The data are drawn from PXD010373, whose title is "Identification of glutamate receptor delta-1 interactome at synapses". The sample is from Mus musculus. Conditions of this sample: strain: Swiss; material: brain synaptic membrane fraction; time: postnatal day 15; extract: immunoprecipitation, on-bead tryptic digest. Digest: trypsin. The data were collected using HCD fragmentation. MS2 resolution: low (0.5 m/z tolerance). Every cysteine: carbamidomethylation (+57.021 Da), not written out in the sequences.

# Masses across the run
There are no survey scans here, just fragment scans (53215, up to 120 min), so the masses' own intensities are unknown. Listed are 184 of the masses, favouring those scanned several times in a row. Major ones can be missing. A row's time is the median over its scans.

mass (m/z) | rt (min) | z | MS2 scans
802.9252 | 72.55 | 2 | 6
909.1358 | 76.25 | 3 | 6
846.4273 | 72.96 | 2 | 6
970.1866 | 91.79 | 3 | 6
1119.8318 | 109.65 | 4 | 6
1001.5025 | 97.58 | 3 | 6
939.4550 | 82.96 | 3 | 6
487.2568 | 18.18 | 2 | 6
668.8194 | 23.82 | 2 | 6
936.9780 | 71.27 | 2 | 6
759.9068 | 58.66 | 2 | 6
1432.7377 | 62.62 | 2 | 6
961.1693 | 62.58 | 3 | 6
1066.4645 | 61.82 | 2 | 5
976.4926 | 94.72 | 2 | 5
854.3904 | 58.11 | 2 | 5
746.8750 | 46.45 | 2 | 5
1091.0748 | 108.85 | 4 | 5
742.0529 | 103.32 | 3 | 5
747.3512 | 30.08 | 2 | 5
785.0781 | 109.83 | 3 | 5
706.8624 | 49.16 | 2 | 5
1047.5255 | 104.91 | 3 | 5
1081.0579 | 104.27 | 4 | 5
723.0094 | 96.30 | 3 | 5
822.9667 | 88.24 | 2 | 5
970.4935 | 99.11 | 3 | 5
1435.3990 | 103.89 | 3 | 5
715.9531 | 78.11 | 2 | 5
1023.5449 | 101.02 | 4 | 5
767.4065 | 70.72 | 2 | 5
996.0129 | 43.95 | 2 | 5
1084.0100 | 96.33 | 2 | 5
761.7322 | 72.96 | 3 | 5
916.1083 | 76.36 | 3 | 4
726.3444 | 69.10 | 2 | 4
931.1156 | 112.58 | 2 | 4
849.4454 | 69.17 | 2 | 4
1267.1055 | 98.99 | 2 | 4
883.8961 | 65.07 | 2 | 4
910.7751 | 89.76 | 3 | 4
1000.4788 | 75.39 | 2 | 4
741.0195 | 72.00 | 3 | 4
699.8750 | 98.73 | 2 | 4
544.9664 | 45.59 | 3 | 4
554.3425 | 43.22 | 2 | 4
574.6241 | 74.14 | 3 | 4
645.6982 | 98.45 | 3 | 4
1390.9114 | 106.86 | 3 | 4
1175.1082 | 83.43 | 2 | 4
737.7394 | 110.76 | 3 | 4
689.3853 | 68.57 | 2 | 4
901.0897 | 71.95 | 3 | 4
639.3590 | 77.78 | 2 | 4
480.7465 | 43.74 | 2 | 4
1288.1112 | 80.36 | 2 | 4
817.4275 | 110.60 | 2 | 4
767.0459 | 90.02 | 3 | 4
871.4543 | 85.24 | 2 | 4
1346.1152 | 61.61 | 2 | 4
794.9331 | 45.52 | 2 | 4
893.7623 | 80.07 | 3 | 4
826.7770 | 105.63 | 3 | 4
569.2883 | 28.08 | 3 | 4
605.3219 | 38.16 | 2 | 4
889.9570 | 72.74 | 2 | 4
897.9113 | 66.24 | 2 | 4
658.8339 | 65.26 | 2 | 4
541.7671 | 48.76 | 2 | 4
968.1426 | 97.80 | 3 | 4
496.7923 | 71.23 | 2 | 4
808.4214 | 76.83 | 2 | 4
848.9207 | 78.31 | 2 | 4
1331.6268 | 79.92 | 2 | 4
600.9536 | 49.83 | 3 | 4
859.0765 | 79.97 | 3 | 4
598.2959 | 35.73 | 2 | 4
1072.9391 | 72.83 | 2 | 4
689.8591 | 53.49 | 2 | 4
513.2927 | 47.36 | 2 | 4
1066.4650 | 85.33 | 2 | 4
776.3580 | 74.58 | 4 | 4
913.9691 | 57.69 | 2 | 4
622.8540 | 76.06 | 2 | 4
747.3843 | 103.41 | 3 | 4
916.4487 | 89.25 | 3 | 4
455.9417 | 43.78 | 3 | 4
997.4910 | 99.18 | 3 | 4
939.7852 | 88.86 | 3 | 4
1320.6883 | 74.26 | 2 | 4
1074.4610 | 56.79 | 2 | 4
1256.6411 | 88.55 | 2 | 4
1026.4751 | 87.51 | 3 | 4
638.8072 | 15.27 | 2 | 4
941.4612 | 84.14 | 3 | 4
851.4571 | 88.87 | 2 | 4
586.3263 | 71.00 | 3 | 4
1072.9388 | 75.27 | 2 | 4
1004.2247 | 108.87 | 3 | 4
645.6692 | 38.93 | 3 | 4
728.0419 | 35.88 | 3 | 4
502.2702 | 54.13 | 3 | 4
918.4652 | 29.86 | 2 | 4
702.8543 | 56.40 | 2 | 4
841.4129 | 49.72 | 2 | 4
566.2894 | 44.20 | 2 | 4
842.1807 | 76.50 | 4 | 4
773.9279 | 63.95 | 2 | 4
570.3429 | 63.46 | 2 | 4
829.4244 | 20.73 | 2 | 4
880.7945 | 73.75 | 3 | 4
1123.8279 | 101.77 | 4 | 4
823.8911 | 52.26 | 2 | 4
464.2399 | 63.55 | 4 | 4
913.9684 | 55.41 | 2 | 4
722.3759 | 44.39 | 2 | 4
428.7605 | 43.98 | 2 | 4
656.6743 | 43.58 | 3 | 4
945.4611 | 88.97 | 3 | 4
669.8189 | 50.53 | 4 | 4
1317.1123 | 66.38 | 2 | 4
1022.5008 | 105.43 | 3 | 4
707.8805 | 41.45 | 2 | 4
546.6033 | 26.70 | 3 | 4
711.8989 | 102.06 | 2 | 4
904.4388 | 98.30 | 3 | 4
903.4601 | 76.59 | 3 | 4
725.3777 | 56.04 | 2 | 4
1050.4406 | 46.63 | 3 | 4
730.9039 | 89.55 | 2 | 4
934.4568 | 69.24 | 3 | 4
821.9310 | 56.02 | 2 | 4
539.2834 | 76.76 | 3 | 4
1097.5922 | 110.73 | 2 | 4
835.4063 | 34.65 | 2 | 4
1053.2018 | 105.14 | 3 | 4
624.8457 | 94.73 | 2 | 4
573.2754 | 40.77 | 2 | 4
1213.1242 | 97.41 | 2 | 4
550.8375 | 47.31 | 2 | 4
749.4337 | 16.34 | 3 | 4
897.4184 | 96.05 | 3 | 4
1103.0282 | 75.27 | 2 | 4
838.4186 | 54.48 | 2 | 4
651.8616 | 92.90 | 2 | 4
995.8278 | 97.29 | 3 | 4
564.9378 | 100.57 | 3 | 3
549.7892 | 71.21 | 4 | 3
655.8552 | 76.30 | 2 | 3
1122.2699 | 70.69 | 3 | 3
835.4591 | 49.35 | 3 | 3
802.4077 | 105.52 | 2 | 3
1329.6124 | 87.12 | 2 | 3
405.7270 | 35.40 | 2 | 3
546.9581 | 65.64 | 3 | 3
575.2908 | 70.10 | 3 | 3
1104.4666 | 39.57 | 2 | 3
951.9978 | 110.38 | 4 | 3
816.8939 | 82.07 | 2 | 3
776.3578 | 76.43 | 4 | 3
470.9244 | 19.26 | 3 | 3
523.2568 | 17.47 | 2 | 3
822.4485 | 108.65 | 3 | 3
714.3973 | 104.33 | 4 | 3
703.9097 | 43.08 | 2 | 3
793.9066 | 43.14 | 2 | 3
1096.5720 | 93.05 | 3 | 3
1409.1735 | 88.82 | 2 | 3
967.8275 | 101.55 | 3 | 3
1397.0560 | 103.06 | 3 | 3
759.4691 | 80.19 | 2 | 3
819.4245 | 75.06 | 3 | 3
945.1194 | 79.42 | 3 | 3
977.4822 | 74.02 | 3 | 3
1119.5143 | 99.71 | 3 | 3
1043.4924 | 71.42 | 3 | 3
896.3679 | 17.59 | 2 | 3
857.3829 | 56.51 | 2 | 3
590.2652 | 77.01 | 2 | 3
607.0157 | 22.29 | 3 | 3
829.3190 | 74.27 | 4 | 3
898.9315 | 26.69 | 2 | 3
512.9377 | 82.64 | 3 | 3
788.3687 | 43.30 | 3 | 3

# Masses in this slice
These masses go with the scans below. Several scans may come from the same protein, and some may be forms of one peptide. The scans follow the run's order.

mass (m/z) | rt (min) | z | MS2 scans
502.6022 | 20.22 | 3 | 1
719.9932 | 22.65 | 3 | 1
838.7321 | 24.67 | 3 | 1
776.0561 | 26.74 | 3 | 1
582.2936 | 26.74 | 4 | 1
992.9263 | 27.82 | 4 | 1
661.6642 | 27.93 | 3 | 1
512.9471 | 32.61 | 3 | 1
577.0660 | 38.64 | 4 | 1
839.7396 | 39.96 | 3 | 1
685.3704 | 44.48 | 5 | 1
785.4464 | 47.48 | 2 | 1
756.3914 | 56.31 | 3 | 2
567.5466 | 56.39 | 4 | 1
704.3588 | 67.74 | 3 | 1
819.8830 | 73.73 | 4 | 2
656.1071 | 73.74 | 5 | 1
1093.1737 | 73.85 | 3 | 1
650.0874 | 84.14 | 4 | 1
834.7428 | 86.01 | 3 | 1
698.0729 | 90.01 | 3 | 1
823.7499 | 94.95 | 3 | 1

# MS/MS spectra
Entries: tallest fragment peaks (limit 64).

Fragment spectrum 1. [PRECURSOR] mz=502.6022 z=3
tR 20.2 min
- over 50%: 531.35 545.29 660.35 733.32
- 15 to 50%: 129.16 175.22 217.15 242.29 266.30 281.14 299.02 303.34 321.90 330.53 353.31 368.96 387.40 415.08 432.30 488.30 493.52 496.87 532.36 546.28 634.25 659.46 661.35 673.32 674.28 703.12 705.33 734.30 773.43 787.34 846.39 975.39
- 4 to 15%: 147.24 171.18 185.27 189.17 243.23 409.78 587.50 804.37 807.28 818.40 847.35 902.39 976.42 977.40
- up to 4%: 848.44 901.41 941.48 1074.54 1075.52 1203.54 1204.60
Fragment ions:
mz,ion
175.22,y1
189.17,b2
266.30,y4++
303.34,y2
387.40,y6++
432.30,y3
488.30,b9++
496.87,prec-H2O+++
531.35,y4
532.36,y4 iso1
634.25,b6
659.46,y11++
660.35,y5
661.35,y5 iso1
703.12,y12++
733.32,b7
734.30,b7 iso1
773.43,y6
818.40,a8
846.39,b8
847.35,b8 iso1
941.48,y8-H2O
975.39,b9
976.42,b9 iso1
1074.54,b10
1075.52,b10 iso1
1203.54,b11
1204.60,b11 iso1
Suggested sequence: TSDRSSVLEVEKR
Estimated confidence: confident
Alternatives: -

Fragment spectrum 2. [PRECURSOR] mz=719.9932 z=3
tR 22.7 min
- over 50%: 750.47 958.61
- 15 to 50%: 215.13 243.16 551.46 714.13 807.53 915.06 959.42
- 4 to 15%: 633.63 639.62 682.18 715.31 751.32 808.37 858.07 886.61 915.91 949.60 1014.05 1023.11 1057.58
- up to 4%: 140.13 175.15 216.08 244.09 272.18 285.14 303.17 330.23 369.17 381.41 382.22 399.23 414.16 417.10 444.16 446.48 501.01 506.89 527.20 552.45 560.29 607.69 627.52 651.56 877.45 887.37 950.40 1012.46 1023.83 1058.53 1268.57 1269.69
Fragment ions:
mz,ion
215.13,a2
243.16,b2
330.23,b3
506.89,y9++
560.29,y5
607.69,y11++
639.62,y19+++
651.56,y12++
714.13,prec-H2O+++
750.47,y14++
807.53,y15++
858.07,y16++
877.45,y17-H2O++
886.61,y17++
915.06,y18++
949.60,y19-H2O++
958.61,y19++
1014.05,y20-H2O++
1023.11,y20++
Suggested sequence: LESGGTNPTSSDSYSDRASAR
Estimated confidence: confident
Alternatives: -

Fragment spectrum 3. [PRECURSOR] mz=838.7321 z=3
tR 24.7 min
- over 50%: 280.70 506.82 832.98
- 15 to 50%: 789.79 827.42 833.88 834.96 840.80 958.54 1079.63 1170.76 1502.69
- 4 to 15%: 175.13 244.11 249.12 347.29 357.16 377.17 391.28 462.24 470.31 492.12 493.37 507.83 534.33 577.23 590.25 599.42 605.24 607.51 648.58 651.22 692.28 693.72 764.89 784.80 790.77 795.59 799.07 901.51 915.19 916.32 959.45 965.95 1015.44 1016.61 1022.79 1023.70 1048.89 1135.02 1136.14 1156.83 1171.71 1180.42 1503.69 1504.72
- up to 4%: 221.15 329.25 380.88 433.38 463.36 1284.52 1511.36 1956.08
Against scan 2, this peptide measures about 356.22 Da heavier. The peaks in common include scan 2's y9++, y18++, y19++ and y20++. Shifted by that mass: that scan's b2 to 599.42 (b5 here).
Fragment ions:
mz,ion
175.13,y1
280.70,y5++
329.25,a3
357.16,b3
470.31,b4
506.82,y9++
599.42,b5
607.51,b12++
795.59,b16++
832.98,prec-H2O+++
901.51,b9
915.19,y18++
958.54,y19++
1015.44,b10
1016.61,b10 iso1
1022.79,y20++
1079.63,y21++
1135.02,b22++
1170.76,b23++
1284.52,y12-NH3
1502.69,b15
1503.69,b15 iso1
Suggested sequence: LSRLESGGTNPTSSDSYSDRASAR
Estimated confidence: confident
Alternatives: -

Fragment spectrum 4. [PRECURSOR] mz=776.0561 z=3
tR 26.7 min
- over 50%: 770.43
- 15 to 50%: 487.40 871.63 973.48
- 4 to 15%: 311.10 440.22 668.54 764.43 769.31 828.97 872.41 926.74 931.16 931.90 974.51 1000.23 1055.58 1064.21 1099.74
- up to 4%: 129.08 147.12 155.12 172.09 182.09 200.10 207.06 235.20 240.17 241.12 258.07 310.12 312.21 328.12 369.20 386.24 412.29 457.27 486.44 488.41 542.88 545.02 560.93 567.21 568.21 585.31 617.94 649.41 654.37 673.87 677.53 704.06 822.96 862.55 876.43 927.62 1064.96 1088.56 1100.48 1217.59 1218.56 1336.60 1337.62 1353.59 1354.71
Fragment ions:
mz,ion
129.08,y1-H2O
172.09,a2
200.10,b2
311.10,b3-NH3
440.22,b4-NH3
457.27,b4
487.40,y10++
545.02,y11++
567.21,b5-H2O
568.21,b5-NH3
585.31,b5
677.53,b12++
770.43,prec-H2O+++
862.55,y17-H2O++
871.63,y17++
876.43,y9
973.48,y10
974.51,y10 iso1
1000.23,y19++
1064.21,y20++
1088.56,y11
1099.74,y21++
1217.59,y12
1218.56,y12 iso1
1336.60,b12-NH3
1337.62,b12-NH3 iso1
1353.59,b12
1354.71,b12 iso1
Suggested sequence: QAQEQPGEKLEDPGGLEGSTKK
Estimated confidence: confident
Alternatives: -

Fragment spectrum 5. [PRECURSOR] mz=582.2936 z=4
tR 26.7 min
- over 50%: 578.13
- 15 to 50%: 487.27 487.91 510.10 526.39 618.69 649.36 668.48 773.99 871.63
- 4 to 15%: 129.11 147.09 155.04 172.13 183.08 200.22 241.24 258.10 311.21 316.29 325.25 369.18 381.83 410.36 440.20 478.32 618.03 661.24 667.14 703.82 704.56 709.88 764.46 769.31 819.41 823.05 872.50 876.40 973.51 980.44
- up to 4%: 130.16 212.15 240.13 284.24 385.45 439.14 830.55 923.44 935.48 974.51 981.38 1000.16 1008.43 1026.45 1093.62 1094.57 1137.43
Same neutral mass as scan 4, in a different charge state and at about the same time. The peaks in common include scan 4's b2, y9, y10 and y17++.
Fragment ions:
mz,ion
129.11,y1-H2O
147.09,y1
172.13,a2
183.08,b2-NH3
200.22,b2
258.10,y2-NH3
311.21,b3-NH3
325.25,y6++
381.83,y7++
410.36,y8++
440.20,b4-NH3
487.27,y14+++ or y10++
578.13,prec-H2O++++
649.36,y6
661.24,y19-H2O+++
667.14,y19+++
668.48,b12-H2O++
703.82,y20-H2O+++
709.88,y20+++
773.99,b15-H2O++
819.41,y8
823.05,y16++
830.55,b16-H2O++
871.63,y17++
876.40,y9
973.51,y10
974.51,y10 iso1
Suggested sequence: QAQEQPGEKLEDPGGLEGSTKK
Estimated confidence: confident
Alternatives: -

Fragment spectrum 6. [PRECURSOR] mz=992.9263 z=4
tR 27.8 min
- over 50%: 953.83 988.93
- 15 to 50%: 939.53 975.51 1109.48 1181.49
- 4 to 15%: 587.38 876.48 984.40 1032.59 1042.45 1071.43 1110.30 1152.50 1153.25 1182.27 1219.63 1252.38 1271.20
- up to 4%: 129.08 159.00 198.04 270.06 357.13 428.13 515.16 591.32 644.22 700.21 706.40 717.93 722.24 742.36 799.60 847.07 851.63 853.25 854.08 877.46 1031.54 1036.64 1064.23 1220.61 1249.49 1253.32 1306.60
Fragment ions:
mz,ion
591.32,y5
717.93,y13++
876.48,y16++
1031.54,y9-H2O
1042.45,y29+++
1064.23,y19++
1071.43,y30+++
1109.48,b22++ or y31+++
1152.50,y32+++
1181.49,y33+++
1219.63,y34+++
1271.20,y36+++
Suggested sequence: ASGPDSENSETSTHATAAKEMDTSEKGEADLDDQSSNR
Estimated confidence: fairly confident
Alternatives: -

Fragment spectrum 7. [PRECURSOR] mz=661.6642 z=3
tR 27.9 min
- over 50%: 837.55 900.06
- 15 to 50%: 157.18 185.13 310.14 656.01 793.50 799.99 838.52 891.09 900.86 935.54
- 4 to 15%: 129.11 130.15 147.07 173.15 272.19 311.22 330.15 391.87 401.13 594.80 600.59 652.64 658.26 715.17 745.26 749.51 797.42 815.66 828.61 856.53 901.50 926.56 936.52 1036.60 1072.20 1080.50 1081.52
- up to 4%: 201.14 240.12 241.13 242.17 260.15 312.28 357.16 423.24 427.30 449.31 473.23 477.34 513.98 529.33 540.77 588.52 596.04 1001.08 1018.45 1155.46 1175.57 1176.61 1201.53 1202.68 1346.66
Fragment ions:
mz,ion
129.11,y1-H2O
147.07,y1
157.18,a2
185.13,b2
272.19,b3
310.14,y2
391.87,y6++
449.31,y7++
513.98,y8++
600.59,y15+++
656.01,prec-H2O+++
749.51,y12++
799.99,y13++
828.61,b8 or b15-H2O++
837.55,b15++
856.53,y14++
891.09,y15-H2O++
900.06,y15++
926.56,y16-H2O++
935.54,y16++
1155.46,y9
1201.53,b11
1202.68,b11 iso1
Suggested sequence: LASLTSRVEEDSNRDYK
Estimated confidence: confident
Alternatives: -

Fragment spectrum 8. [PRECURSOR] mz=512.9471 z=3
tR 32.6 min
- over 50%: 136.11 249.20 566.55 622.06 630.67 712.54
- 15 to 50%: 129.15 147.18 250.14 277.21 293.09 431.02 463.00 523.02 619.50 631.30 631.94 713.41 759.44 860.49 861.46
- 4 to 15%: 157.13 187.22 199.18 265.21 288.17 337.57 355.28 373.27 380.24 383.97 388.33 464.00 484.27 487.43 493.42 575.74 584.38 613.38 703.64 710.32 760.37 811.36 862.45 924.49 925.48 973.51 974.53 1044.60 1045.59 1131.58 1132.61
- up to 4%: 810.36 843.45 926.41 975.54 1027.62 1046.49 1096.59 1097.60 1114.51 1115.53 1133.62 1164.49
Fragment ions:
mz,ion
129.15,y1-H2O
136.11,immonium Y
147.18,y1
249.20,a2
277.21,b2
380.24,y6++
388.33,y3
431.02,y7++
487.43,y8++
523.02,y9++
566.55,y10++
575.74,b10++
613.38,y5-NH3
622.06,y11-H2O++
631.30,y11++
703.64,y12-H2O++
712.54,y12++
759.44,y6
760.37,y6 iso1
843.45,y7-NH3
860.49,y7
861.46,y7 iso1
973.51,y8
974.53,y8 iso1
1044.60,y9
1045.59,y9 iso1
1131.58,y10 or b10-H2O
Suggested sequence: LYESALTENQKLK
Estimated confidence: confident
Alternatives: -

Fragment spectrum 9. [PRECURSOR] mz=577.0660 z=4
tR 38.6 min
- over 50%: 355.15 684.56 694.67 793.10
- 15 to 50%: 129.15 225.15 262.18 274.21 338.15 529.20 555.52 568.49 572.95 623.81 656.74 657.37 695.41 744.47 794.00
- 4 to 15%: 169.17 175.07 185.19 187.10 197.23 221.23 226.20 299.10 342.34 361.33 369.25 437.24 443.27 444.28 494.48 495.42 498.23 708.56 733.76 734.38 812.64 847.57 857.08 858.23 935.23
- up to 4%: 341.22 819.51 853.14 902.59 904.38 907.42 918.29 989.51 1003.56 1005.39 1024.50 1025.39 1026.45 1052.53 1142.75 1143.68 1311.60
Fragment ions:
mz,ion
175.07,y1
197.23,a2
225.15,b2
274.21,y2
338.15,b3
361.33,b7++
437.24,b4
494.48,b5
495.42,b5 iso1
529.20,y14+++
572.95,prec-H2O++++
623.81,y17+++
656.74,y18+++
744.47,y13++
793.10,y14++
853.14,b16++
857.08,y15++
902.59,b17++
935.23,y17++
Suggested sequence: SHLVGVKPVEADRANMVVEVR
Estimated confidence: confident
Alternatives: -

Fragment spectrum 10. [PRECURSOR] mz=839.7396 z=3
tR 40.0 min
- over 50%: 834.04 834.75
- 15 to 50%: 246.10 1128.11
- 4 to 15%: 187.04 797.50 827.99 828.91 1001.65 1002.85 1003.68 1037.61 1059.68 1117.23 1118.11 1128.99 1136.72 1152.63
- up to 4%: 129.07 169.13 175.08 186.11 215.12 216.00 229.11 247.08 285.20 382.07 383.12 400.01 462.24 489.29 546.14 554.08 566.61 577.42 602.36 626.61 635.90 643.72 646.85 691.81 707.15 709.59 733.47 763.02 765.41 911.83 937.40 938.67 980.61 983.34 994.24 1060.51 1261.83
Fragment ions:
mz,ion
175.08,y1
186.11,b2
246.10,y2
285.20,b3
602.36,y5
733.47,y6
834.04,prec-H2O+++
938.67,y15++
1059.68,y17++
1117.23,y18++
1136.72,b19++
Suggested sequence: QGVDLEQSRKEEEQQMLQDAR
Estimated confidence: confident
Alternatives: -

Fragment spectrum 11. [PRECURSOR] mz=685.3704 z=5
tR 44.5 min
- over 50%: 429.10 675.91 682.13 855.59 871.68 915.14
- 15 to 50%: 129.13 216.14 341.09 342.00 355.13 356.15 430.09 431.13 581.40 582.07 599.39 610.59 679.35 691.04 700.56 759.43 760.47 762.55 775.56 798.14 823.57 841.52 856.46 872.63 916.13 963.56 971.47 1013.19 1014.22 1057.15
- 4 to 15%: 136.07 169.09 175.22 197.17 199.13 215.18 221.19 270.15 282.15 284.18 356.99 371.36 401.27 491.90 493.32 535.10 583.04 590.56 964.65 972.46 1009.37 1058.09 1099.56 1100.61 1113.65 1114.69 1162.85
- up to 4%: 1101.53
Fragment ions:
mz,ion
136.07,immonium Y
175.22,y1
270.15,b2 or y2-H2O
401.27,y3
429.10,b7++
581.40,y16+++
610.59,y17+++
675.91,y19+++
759.43,b6
760.47,b6 iso1
775.56,y22+++
798.14,b14++
841.52,b15++
871.68,y16++
915.14,y17++
971.47,b8
972.46,b8 iso1
1013.19,y19++
1099.56,b9
1100.61,b9 iso1
1162.85,y22++
Suggested sequence: LRYPTQPDKPTTPVSPSASRPSLYTGSHLLR
Estimated confidence: fairly confident
Alternatives: -

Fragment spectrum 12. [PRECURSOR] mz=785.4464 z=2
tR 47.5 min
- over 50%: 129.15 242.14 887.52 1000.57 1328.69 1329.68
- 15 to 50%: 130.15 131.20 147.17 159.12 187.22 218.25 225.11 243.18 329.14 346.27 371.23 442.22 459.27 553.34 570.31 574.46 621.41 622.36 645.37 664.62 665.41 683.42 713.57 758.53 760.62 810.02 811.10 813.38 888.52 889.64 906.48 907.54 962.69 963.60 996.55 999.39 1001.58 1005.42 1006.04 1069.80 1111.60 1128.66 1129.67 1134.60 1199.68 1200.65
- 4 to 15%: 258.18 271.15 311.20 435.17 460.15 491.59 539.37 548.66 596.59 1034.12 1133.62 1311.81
Fragment ions:
mz,ion
129.15,y1-H2O
147.17,y1
218.25,y2
225.11,b2-NH3
242.14,b2
329.14,y3-NH3
346.27,y3
371.23,b3
442.22,b4
459.27,y4
460.15,y4 iso1
553.34,b5-NH3
570.31,b5
574.46,y5
645.37,y6
683.42,b6
758.53,y7
887.52,y8
888.52,y8 iso1
996.55,b9
1000.57,y9
1001.58,y9 iso1
1111.60,b10
1128.66,y10
1129.67,y10 iso1
1199.68,y11
1200.65,y11 iso1
1328.69,y12
1329.68,y12 iso1
Suggested sequence: LQEAQLELADIKAK
Estimated confidence: confident
Alternatives: -

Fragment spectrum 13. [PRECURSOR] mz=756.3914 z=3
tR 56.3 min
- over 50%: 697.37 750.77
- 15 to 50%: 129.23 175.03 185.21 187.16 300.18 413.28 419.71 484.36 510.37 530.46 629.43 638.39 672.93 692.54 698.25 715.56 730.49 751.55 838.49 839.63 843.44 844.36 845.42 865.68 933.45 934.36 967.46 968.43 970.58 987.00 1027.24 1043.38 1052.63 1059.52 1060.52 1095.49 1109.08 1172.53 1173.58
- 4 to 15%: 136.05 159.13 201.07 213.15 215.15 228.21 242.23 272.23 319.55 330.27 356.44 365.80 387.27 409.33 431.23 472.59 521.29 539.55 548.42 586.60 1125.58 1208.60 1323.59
Fragment ions:
mz,ion
129.23,a1
175.03,y1
365.80,b7++
409.33,y3
484.36,y8++
510.37,y4
521.29,b10-H2O++
530.46,b10++ or b5
548.42,y9++
629.43,b6
638.39,y5
715.56,b13++
730.49,b7
838.49,y7
839.63,y7 iso1
843.44,b8
967.46,y8
968.43,y8 iso1
1059.52,b10
1060.52,b10 iso1
1095.49,y9
1172.53,b11
1173.58,b11 iso1
1208.60,y10
1323.59,y11
Suggested sequence: RSTQGVTLTDLQEAEKTFSR
Estimated confidence: confident
Alternatives: -

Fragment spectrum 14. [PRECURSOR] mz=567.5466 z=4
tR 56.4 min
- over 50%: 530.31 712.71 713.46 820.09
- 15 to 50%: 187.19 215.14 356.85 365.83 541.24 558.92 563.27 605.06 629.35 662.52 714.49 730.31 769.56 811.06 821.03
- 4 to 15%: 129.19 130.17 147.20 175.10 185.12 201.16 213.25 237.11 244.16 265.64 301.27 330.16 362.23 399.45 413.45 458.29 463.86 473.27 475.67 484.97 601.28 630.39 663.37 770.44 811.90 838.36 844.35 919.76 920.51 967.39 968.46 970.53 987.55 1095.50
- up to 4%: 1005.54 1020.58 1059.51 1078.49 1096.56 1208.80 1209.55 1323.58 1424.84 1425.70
The same neutral mass as scan 13, in a different charge state and at about the same time. Recurring here: that scan's b7++, b10, y1, y7, y8, y9, y10 and y11.
Fragment ions:
mz,ion
129.19,a1
175.10,y1
237.11,b4++
265.64,b5++
365.83,b7++
473.27,b4
475.67,y12+++
530.31,b5 or b10++
563.27,prec-H2O++++
601.28,a6
605.06,y10++
629.35,b6
630.39,b6 iso1
662.52,y11++
712.71,y12++
730.31,b7
769.56,y13++
811.06,y14-H2O++
820.09,y14++
838.36,y7
967.39,y8
968.46,y8 iso1
1059.51,b10
1078.49,y9-NH3
1095.50,y9
1096.56,y9 iso1
1208.80,y10
1323.58,y11
1424.84,y12
1425.70,y12 iso1
Suggested sequence: RSTQGVTLTDLQEAEKTFSR
Estimated confidence: confident
Alternatives: -

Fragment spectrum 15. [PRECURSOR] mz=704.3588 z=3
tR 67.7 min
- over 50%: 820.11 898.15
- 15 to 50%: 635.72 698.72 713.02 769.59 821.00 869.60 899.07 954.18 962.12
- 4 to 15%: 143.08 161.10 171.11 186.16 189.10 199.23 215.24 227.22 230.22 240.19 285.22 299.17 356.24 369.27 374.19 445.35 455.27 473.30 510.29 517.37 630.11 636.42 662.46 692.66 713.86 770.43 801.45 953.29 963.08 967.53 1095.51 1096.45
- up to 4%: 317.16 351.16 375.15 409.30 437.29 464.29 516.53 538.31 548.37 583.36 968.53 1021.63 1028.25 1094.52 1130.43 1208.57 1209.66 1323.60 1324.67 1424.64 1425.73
Relative to scan 13, this peptide measures about 156.10 Da lighter. Shared peaks include that scan's y3, y4, y8, y9, y9++, y10 and y11. Moved by the same mass: that scan's b6 to 473.30 (b5 here).
Fragment ions:
mz,ion
161.10,a2
171.11,b2-H2O
189.10,b2
299.17,b3-H2O
317.16,b3
356.24,b4-H2O
374.19,b4
375.15,b4 iso1
409.30,y3
455.27,b5-H2O
473.30,b5
510.29,y4
548.37,y9++
635.72,y17-H2O+++
662.46,y11++
698.72,prec-H2O+++
713.02,y12++
769.59,y13++
801.45,b15++
820.11,y14++
869.60,y15++
898.15,y16++
953.29,y17-H2O++
962.12,y17++
967.53,y8
968.53,y8 iso1
1095.51,y9
1096.45,y9 iso1
1208.57,y10
1209.66,y10 iso1
1323.60,y11
1324.67,y11 iso1
1424.64,y12
1425.73,y12 iso1
Suggested sequence: STQGVTLTDLQEAEKTFSR
Estimated confidence: confident
Alternatives: -

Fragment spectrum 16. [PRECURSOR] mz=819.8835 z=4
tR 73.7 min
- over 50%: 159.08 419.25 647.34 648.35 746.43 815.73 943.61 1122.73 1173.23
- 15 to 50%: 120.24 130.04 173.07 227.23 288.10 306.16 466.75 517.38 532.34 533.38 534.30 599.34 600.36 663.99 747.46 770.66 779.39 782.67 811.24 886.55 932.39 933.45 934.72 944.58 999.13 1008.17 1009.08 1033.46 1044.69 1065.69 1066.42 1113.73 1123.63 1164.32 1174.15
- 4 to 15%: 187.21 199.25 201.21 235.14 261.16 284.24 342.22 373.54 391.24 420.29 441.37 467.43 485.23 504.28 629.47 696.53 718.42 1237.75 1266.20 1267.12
Fragment ions:
mz,ion
120.24,immonium F
159.08,immonium W
441.37,y3
466.75,b8++
485.23,b5
517.38,b9++
599.34,b6
600.36,b6 iso1
629.47,y16+++
663.99,y11++
696.53,b12++
718.42,a7
746.43,b7
747.46,b7 iso1
782.67,y20+++
815.73,prec-H2O++++
932.39,b8
943.61,y16++
999.13,y17-H2O++
1008.17,y17++
1033.46,b9
1065.69,y18++
1113.73,y19-H2O++
1122.73,y19++
1173.23,y20++
1266.20,y21++
Suggested sequence: RGTGINFWTNDEDETDVSEEVKEALHER
Estimated confidence: fairly confident
Alternatives: -

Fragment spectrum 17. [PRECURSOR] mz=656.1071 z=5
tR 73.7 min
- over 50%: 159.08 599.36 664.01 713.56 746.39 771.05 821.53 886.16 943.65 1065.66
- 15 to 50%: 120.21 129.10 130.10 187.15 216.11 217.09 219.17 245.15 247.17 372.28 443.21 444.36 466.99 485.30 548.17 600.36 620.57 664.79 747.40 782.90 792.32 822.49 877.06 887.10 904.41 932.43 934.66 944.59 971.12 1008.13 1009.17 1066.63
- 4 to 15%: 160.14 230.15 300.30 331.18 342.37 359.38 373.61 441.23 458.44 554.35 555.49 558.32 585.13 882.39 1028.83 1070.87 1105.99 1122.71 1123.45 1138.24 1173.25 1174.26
The same neutral mass as scan 16, at another charge and at about the same time. Shared peaks include that scan's b8++, y3, y11++, y16++, y17++, y18++, y19++ and y20++.
Fragment ions:
mz,ion
120.21,immonium F
129.10,a1
159.08,immonium W
300.30,b6++
372.28,b4
441.23,y3
466.99,b8++
485.30,b5
548.17,y14+++
554.35,y4
599.36,b6
600.36,b6 iso1
620.57,y10++
664.01,y11++
713.56,y12++
746.39,b7
747.40,b7 iso1
771.05,y13++
821.53,y14++
882.39,y7
886.16,y15++
932.43,b8
934.66,y16-H2O++
943.65,y16++
1008.13,y17++
1065.66,y18++
1122.71,y19++
1173.25,y20++
Suggested sequence: RGTGINFWTNDEDETDVSEEVKEALHER
Estimated confidence: confident
Alternatives: -

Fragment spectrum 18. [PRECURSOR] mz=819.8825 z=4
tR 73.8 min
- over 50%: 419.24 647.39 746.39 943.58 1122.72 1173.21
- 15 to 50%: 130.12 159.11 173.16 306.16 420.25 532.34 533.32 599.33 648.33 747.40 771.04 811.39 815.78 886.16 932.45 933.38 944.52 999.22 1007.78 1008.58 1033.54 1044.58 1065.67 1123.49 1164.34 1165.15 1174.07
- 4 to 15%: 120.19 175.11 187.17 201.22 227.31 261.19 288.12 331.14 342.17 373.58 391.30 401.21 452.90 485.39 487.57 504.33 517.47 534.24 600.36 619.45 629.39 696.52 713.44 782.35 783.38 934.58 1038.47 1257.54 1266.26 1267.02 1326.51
Same neutral mass as scan 17, in a different charge state and at about the same time. Shared peaks include that scan's y12++, y13++, y15++, y16++, y17++, y18++, y19++ and y20++.
Fragment ions:
mz,ion
120.19,immonium F
159.11,immonium W
175.11,y1
373.58,b7++
485.39,b5
517.47,b9++
599.33,b6
600.36,b6 iso1
629.39,y16+++
696.52,b12++
713.44,y12++
746.39,b7
747.40,b7 iso1
771.04,y13++
782.35,y20+++
886.16,y15++
932.45,b8
943.58,y16++
1007.78,y17++
1033.54,b9
1065.67,y18++
1122.72,y19++
1173.21,y20++
1266.26,y21++
Suggested sequence: RGTGINFWTNDEDETDVSEEVKEALHER
Estimated confidence: fairly confident
Alternatives: -

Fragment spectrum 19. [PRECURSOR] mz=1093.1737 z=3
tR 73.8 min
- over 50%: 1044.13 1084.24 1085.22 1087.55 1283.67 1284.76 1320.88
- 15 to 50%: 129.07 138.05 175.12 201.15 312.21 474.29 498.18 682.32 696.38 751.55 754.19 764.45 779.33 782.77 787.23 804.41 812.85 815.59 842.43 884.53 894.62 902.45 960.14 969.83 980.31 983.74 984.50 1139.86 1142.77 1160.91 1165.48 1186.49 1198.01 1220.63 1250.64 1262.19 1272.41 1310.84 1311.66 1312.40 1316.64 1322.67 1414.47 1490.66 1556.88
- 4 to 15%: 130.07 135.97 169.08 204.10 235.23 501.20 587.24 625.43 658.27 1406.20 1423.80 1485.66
Fragment ions:
mz,ion
129.07,a1
175.12,y1
625.43,y5
696.38,b12++
754.19,y6 or b13++
1084.24,b19++
1198.01,b21++
1262.19,b22++
Suggested sequence: RGTGINFWTNDEDETDVSEEVKEALHER isolated at M+1
Estimated confidence: doubtful
Alternatives: -

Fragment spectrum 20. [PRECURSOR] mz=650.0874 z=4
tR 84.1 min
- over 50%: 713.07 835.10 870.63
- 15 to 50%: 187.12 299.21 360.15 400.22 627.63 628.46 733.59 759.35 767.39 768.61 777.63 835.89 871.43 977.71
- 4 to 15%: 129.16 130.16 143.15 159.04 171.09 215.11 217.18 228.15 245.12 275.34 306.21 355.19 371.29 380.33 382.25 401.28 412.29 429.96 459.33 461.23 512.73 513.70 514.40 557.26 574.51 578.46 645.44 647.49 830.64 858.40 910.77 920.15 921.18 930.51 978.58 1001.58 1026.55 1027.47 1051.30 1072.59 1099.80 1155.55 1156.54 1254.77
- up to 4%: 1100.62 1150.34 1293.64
Fragment ions:
mz,ion
143.15,a2
171.09,b2
275.34,y2
299.21,b3
382.25,b4-H2O
400.22,b4
401.28,b4 iso1
557.26,y14+++
578.46,y9++ or b11-H2O++
647.49,y5
713.07,y12++
733.59,y19+++
759.35,b7
767.39,y20+++
777.63,y13++
835.10,y14++
858.40,b8
870.63,y15++
920.15,y16++
977.71,y17++
1026.55,y8
1051.30,y18++
1099.80,y19++
1254.77,y10
Suggested sequence: LGQTPFDVADEGLVEHLEMLQKK
Estimated confidence: confident
Alternatives: -

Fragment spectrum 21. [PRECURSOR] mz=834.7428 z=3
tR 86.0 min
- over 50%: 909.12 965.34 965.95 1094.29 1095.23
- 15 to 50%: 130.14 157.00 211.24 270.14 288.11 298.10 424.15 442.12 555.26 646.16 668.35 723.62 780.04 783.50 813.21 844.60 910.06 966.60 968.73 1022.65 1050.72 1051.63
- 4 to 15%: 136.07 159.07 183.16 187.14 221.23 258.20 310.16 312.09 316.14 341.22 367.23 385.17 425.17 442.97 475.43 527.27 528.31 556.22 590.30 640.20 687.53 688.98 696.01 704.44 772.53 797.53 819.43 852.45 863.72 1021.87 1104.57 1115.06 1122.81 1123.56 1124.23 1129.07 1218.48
Fragment ions:
mz,ion
130.14,y1-NH3
159.07,immonium W
258.20,y2-NH3
288.11,a2
298.10,b2-H2O
316.14,b2
385.17,b3-H2O
442.12,b4-H2O
442.97,b4-H2O iso1
475.43,y4
555.26,b5-H2O
556.22,b5-H2O iso1
590.30,y5
668.35,b6-H2O
704.44,y6
723.62,y13++
780.04,y14++
797.53,b7-H2O
819.43,y7
844.60,y15++
909.12,y16++
965.95,y17++
1021.87,y18++
1050.72,y19++
1094.29,y20++
1104.57,y10
1218.48,y11
Suggested sequence: EWSGLLEELARNGDIDNDTVQK
Estimated confidence: confident
Alternatives: -

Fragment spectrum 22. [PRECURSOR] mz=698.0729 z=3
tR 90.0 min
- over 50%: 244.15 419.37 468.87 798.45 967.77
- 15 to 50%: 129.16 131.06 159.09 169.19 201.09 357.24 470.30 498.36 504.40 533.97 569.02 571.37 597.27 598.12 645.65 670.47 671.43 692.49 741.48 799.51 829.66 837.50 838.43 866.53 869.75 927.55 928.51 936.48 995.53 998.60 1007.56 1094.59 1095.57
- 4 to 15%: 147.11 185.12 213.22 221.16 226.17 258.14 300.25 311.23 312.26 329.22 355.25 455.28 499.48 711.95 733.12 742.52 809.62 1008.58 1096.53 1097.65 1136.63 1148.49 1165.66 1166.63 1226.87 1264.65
Fragment ions:
mz,ion
131.06,a2
147.11,y1
159.09,b2
226.17,y2-H2O
244.15,y2
355.25,b4
357.24,y3
470.30,y4
498.36,b9++
571.37,y5
645.65,y18+++
670.47,y6
671.43,y6 iso1
711.95,b14++
741.48,y7
798.45,y8
799.51,y8 iso1
866.53,b8
869.75,y16++
927.55,y9
928.51,y9 iso1
967.77,y18++
995.53,b9
998.60,y10
1094.59,b10
1095.57,b10 iso1
1148.49,b11-NH3
1165.66,b11
1166.63,b11 iso1
1226.87,y12
Suggested sequence: SAPVLRLEEVAEGAVTILPK
Estimated confidence: confident
Alternatives: -

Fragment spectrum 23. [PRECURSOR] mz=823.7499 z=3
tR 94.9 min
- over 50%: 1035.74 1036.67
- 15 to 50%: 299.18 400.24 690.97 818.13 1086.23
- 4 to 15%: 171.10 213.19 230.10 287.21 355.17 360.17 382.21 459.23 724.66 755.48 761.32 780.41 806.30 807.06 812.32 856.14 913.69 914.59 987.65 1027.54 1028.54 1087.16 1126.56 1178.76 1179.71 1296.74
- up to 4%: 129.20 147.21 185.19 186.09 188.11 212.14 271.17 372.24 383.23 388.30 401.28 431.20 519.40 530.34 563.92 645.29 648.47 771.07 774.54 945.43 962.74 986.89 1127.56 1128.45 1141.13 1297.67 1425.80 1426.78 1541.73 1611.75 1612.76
Against scan 20, the neutral mass is about 128.09 Da lighter. Shared peaks include that scan's b2, b3 and b4. Shifted by that mass, divided by the ion's charge: scan 20's y2 to 147.21 (y1 here), y5 to 519.40 (y4 here), y10 to 1126.56 (y9 here), y14++ to 771.07 (y13++ here), y16++ to 856.14 (y15++ here).
Fragment ions:
mz,ion
147.21,y1
171.10,b2
271.17,a3
299.18,b3
382.21,b4-H2O
388.30,y3
400.24,b4
401.28,b4 iso1
519.40,y4
563.92,y9++
648.47,y5
690.97,y18+++
761.32,y6
771.07,y13++
818.13,prec-H2O+++
856.14,y15++
913.69,y16++
1035.74,y18++
1086.23,y19++
1126.56,y9
1127.56,y9 iso1
1178.76,y21++
1296.74,y11
1297.67,y11 iso1
1425.80,y12
1426.78,y12 iso1
1611.75,y14
1612.76,y14 iso1
Suggested sequence: LGQTPFDVADEGLVEHLEMLQK
Estimated confidence: confident
Alternatives: -

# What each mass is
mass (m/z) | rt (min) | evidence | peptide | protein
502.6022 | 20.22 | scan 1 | TSDRSSVLEVEKR | Ppp1r12b
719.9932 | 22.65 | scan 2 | LESGGTNPTSSDSYSDRASAR | Ppp1r12b
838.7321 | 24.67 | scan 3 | LSRLESGGTNPTSSDSYSDRASAR | Ppp1r12b
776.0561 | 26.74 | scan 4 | QAQEQPGEKLEDPGGLEGSTKK | Ppp1r12b
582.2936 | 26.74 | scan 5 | QAQEQPGEKLEDPGGLEGSTKK | Ppp1r12b
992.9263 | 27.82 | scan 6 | ASGPDSENSETSTHATAAKEMDTSEKGEADLDDQSSNR | Ppp1r12b
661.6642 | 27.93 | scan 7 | LASLTSRVEEDSNRDYK | Ppp1r12b
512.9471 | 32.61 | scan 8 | LYESALTENQKLK | Ppp1r12b
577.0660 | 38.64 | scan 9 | SHLVGVKPVEADRANMVVEVR | Sec16a
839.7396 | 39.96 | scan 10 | QGVDLEQSRKEEEQQMLQDAR | Ppp1r12b
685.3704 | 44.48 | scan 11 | LRYPTQPDKPTTPVSPSASRPSLYTGSHLLR | Ppp1r12b
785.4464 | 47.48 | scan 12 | LQEAQLELADIKAK | Ppp1r12b
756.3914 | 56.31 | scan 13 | RSTQGVTLTDLQEAEKTFSR | Ppp1r12b
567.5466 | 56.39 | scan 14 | RSTQGVTLTDLQEAEKTFSR | Ppp1r12b
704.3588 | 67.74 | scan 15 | STQGVTLTDLQEAEKTFSR | Ppp1r12b
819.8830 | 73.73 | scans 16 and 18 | RGTGINFWTNDEDETDVSEEVKEALHER | Ppp1r12b
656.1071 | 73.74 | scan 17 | RGTGINFWTNDEDETDVSEEVKEALHER | Ppp1r12b
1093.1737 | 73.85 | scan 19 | RGTGINFWTNDEDETDVSEEVKEALHER isolated at M+1 (only a guess) | Ppp1r12b, if the peptide is right
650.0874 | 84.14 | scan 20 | LGQTPFDVADEGLVEHLEMLQKK | Ppp1r12b
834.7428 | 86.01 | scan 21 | EWSGLLEELARNGDIDNDTVQK | Pfkp
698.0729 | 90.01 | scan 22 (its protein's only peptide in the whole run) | SAPVLRLEEVAEGAVTILPK | Grm4 (rests on one peptide)
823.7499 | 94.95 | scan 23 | LGQTPFDVADEGLVEHLEMLQK | Ppp1r12b

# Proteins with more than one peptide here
- Scans 1, 2, 3, 4, 5, 6, 7, 8, 10, 11, 12, 13, 14, 15, 16, 17, 18, 20 and 23: 15 peptides of Protein phosphatase 1 regulatory subunit 12B (Ppp1r12b, Q8BG95). These scans cover residues 180-200, 282-304, 643-662, 668-689, 715-745, 749-786, 800-851, 861-877, 879-891, 894-907 and 919-931 of its 976 residues. Scan 19 may belong here too.